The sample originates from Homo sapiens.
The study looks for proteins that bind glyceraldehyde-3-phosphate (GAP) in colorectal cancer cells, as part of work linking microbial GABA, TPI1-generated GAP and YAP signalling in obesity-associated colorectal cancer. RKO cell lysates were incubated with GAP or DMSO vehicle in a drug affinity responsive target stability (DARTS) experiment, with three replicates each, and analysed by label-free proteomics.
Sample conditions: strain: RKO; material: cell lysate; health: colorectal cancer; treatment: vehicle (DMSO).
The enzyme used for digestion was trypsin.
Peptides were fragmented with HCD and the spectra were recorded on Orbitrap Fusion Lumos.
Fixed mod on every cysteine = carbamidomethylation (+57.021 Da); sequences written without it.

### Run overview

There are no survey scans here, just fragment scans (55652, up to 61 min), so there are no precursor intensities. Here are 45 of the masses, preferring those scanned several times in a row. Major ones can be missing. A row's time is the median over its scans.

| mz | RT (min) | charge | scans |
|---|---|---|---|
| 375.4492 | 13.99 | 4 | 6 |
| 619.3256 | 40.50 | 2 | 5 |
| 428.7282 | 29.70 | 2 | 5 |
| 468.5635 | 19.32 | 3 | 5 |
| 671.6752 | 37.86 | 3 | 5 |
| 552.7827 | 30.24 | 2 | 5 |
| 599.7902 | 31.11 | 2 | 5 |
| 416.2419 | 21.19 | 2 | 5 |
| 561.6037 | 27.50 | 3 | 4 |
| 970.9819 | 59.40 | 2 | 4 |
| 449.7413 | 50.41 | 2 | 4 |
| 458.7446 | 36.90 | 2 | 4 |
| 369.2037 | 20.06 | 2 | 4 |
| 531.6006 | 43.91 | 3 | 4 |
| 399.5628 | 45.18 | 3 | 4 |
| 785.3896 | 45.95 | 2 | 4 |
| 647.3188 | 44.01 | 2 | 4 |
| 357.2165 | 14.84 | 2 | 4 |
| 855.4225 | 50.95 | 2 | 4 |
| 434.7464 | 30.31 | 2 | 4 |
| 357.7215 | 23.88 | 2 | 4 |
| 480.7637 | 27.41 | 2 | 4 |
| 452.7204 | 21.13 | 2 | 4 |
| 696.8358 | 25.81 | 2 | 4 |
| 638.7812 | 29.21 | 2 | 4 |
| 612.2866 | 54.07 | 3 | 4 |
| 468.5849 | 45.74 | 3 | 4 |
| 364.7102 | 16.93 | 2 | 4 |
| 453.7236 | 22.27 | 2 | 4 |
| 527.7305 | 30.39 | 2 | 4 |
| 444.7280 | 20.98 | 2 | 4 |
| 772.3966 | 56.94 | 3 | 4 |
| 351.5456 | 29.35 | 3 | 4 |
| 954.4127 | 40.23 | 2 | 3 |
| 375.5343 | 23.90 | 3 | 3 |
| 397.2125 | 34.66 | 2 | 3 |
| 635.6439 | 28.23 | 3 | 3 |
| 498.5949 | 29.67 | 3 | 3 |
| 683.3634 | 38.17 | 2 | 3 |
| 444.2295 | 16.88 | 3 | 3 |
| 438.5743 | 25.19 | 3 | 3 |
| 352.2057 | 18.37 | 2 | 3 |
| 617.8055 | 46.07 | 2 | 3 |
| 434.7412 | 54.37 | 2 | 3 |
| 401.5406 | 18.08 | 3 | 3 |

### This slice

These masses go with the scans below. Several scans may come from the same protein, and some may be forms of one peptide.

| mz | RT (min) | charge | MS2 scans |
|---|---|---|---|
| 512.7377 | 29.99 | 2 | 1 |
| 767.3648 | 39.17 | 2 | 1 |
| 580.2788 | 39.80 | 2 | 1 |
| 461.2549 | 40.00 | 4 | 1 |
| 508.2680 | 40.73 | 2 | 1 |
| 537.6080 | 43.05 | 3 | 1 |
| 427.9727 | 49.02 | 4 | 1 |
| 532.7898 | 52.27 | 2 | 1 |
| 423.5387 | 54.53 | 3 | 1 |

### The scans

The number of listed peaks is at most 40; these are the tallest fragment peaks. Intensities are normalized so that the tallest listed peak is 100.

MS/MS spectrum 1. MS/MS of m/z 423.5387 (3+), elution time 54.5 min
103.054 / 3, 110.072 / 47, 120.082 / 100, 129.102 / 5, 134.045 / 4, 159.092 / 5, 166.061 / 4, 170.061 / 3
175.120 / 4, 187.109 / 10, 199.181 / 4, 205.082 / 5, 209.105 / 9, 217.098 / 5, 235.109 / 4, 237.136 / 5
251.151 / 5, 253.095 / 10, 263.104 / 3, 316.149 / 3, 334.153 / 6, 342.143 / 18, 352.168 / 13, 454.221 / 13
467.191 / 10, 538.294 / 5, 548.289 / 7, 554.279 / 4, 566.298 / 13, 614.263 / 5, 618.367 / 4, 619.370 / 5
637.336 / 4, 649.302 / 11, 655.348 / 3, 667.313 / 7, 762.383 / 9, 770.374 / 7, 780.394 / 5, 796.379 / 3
Fragment annotation:
110.07: immonium H
120.08: immonium F
134.05: y1
205.08: y2
209.11: internal-HA
235.11: a2
237.14: internal-VH
251.15: internal-LH
253.10: internal-HD
263.10: b2
342.14: y3
454.22: y8²⁺
467.19: internal-DVHD
614.26: b5
637.34: y6-H2O
655.35: y6
770.37: y7
796.38: b7-H2O
First choice: FDVHDVTLHAD (99%)

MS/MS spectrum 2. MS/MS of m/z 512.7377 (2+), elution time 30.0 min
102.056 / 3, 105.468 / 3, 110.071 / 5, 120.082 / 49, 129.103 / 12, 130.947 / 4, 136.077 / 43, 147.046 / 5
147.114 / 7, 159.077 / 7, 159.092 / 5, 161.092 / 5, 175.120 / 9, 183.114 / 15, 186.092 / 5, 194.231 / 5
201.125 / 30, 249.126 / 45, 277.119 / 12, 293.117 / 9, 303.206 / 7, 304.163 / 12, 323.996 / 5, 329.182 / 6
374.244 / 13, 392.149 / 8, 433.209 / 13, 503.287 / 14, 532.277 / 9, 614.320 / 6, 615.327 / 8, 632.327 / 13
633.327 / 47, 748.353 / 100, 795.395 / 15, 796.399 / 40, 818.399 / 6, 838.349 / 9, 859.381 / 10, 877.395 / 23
Fragment annotation:
102.06: immonium E
120.08: immonium F
175.12: y1
183.11: internal-TV-H2O
201.13: internal-TV
249.13: a2
277.12: b2
304.16: y2
392.15: b3
433.21: y3
532.28: y4
633.33: y5
748.35: y6
859.38: y7-H2O
877.40: y7
First choice: FEDTVEER (99%)

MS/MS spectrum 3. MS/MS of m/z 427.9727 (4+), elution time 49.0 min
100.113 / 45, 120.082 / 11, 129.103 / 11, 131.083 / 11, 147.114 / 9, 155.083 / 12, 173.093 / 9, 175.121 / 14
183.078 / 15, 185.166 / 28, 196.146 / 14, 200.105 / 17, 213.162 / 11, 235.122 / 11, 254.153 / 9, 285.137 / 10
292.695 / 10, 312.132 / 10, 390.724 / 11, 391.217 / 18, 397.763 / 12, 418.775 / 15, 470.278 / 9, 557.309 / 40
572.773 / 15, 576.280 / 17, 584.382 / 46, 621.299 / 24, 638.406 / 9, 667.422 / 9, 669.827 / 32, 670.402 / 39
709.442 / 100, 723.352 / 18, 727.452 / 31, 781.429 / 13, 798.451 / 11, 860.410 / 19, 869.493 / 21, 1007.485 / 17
Fragment annotation:
120.08: immonium F
175.12: y1
185.17: a2
213.16: b2
572.77: y9²⁺
576.28: y5
621.30: y10²⁺
669.83: y11²⁺
723.35: y6
860.41: y7
1007.49: y8
First choice: VLSAPPHFHFGQTN(+0.98)R (55%) or VLSAPPHFHFGQ(+0.98)TNR (40%)
Localization is not certain.

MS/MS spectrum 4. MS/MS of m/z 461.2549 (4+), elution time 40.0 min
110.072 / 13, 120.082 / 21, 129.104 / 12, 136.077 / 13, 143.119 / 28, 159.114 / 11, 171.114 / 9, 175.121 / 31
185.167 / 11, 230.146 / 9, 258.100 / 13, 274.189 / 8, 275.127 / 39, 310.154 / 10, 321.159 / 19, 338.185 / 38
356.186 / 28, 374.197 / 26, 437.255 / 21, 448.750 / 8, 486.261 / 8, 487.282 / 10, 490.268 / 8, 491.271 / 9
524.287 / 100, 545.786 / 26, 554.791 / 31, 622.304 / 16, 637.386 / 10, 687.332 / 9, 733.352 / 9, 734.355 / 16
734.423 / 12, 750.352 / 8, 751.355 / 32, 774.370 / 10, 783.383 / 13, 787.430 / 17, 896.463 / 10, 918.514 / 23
Fragment annotation:
110.07: immonium H
136.08: immonium Y
175.12: y1
275.13: b2
310.15: internal-TAH
321.16: y2-NH3
338.19: y2
356.19: b3-H2O
374.20: b3
437.26: y3
487.28: b4
490.27: y13³⁺
524.29: y4
545.79: b10-H2O²⁺
554.79: b10²⁺
734.42: y6
787.43: b7
918.51: y8
First choice: HHVLQTAHPSPLSVYR (99%)

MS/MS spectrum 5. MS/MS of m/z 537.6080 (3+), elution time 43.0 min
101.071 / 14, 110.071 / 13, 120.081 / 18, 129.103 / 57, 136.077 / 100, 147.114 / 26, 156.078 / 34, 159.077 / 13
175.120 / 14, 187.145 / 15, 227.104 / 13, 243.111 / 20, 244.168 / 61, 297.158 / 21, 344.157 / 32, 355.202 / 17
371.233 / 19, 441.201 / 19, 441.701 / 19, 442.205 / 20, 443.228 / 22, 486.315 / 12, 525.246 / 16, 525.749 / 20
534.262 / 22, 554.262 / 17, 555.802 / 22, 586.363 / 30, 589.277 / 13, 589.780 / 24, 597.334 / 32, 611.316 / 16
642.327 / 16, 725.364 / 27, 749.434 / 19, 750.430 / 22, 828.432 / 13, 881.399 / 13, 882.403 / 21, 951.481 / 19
Fragment annotation:
101.07: immonium Q
110.07: immonium H
156.08: y1
243.11: y2
344.16: y3
371.23: b3
442.21: y9-H2O²⁺
443.23: y4
554.26: y5-NH3
597.33: b5
642.33: y6
951.48: b9-H2O
First choice: KIEPELDGSAQVTSH (99%)

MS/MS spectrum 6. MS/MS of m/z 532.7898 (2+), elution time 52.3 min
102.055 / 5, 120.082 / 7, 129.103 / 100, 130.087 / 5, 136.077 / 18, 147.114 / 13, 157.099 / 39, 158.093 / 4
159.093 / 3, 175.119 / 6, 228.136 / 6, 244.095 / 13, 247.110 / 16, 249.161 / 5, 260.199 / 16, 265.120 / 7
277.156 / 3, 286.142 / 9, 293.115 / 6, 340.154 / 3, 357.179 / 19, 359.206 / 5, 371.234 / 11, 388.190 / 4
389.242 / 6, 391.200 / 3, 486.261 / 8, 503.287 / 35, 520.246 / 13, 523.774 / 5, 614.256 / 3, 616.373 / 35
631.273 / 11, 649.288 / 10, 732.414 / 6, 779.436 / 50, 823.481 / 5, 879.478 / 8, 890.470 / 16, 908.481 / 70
Fragment annotation:
102.06: immonium E
129.10: a2
130.09: y1-NH3
136.08: immonium Y
147.11: y1
157.10: b2
228.14: internal-LN
244.10: internal-NE
249.16: internal-YL-CO
260.20: y2
265.12: internal-Q(+0.98)Y-CO
277.16: internal-YL
286.14: b3
293.12: internal-Q(+0.98)Y
357.18: internal-LNE
371.23: y3-H2O
389.24: y3
391.20: internal-YLN
486.26: y4-NH3
503.29: y4
520.25: internal-Q(+0.98)YLN
616.37: y5
779.44: y6
890.47: y7-H2O
908.48: y7
First choice: GVQ(+0.98)YLNEIK (99%)

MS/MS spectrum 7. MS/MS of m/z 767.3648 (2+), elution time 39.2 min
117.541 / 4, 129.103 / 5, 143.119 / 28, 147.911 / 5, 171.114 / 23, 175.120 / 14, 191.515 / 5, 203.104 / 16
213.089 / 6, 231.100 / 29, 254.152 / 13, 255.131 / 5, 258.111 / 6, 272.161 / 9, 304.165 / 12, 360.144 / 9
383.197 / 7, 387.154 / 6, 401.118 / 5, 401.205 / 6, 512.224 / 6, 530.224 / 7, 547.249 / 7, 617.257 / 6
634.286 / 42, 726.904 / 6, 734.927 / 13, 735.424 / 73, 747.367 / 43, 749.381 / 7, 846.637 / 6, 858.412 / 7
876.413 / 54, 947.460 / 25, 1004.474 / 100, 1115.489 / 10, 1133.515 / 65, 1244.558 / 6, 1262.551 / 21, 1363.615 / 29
Fragment annotation:
143.12: a2
171.11: b2
175.12: y1
203.10: internal-TE-CO
213.09: internal-TE-H2O
231.10: internal-TE
254.15: b3-H2O
258.11: internal-Q(+0.98)GA
272.16: b3
304.17: y2
360.14: internal-TEQ(+0.98)
383.20: b4-H2O
387.15: internal-EQ(+0.98)GA
401.21: b4
530.22: y4-NH3
547.25: y4
617.26: y5-NH3
634.29: y5
747.37: y6
858.41: y7-H2O
876.41: y7
947.46: y8
1004.47: y9
1115.49: y10-H2O
1133.52: y10
1244.56: y11-H2O
1262.55: y11
1363.62: y12
First choice: AVTEQ(+0.98)GAELSNEER (99%)

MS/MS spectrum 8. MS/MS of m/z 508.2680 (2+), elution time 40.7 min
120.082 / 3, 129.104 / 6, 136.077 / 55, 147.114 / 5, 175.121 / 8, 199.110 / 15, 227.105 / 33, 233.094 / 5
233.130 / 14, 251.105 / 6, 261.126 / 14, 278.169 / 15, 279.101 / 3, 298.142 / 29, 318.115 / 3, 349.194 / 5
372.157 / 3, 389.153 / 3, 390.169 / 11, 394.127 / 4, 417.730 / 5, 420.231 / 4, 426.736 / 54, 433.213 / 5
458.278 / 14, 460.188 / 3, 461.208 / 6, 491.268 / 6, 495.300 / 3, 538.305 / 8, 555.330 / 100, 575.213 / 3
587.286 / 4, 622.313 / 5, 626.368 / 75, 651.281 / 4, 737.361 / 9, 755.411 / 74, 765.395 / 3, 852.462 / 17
Fragment annotation:
136.08: immonium Y
175.12: y1
199.11: internal-PE-CO
227.11: internal-PE
233.13: a2
261.13: b2
278.17: y5²⁺
298.14: internal-PEA
372.16: b3-H2O
390.17: b3
417.73: y8-H2O²⁺
426.74: y8²⁺
433.21: a4
458.28: y4
461.21: b4
538.31: y5-NH3
555.33: y5
626.37: y6
755.41: y7
852.46: y8
First choice: YPEAPPSVR (99%)
Likely co-fragmented peptide: YDDMAAAMK [z=2] - y1 147.11, b2 279.10, y3 349.19, b3 394.13, y4 420.23, y5 491.27, y6 622.31

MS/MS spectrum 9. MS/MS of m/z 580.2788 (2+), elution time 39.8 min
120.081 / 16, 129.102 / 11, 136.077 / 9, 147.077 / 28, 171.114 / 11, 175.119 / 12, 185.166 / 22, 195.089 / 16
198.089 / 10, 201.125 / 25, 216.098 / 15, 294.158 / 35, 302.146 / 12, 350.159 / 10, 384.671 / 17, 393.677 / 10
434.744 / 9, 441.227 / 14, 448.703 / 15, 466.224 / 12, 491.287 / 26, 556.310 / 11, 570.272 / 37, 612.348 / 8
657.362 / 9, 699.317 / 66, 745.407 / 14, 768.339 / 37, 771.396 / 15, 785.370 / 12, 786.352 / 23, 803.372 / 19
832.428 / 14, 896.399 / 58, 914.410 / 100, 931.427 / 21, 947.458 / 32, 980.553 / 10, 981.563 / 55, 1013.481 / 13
Fragment annotation:
120.08: immonium F
147.08: y2
171.11: internal-VA
195.09: b2
198.09: internal-SQ-H2O
216.10: internal-SQ
294.16: b3
350.16: b6²⁺
384.67: b7-H2O²⁺
393.68: b7²⁺
441.23: b4
448.70: b8-H2O²⁺
570.27: b5
699.32: b6
768.34: b7-H2O
786.35: b7
896.40: b8-H2O
914.41: b8
947.46: y9-H2O
1013.48: b9
First choice: GHVFEESQVAG (99%)

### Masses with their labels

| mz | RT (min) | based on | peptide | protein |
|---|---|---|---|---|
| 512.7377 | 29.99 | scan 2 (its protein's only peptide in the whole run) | FEDTVEER | RBBP7 (rests on one peptide) |
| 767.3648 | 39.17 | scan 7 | AVTEQ(+0.98)GAELSNEER | YWHAQ |
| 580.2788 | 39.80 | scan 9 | GHVFEESQVAG | EEF2 |
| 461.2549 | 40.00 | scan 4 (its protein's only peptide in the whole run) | HHVLQTAHPSPLSVYR | UNG (rests on one peptide) |
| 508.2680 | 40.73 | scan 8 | YPEAPPSVR | UBE2V2 |
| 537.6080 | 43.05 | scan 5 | KIEPELDGSAQVTSH | GPI |
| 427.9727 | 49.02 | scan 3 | VLSAPPHFHFGQTN(+0.98)R (site uncertain) | EEF1G |
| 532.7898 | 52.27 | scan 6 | GVQ(+0.98)YLNEIK | EEF2 |
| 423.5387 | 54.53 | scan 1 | FDVHDVTLHAD | EEF2 |

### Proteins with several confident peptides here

- Scans 1, 6 and 9: 3 peptides of Elongation factor 2 (EEF2, P13639). These scans cover residues 668-676, 702-712 and 768-778 of its 858 residues.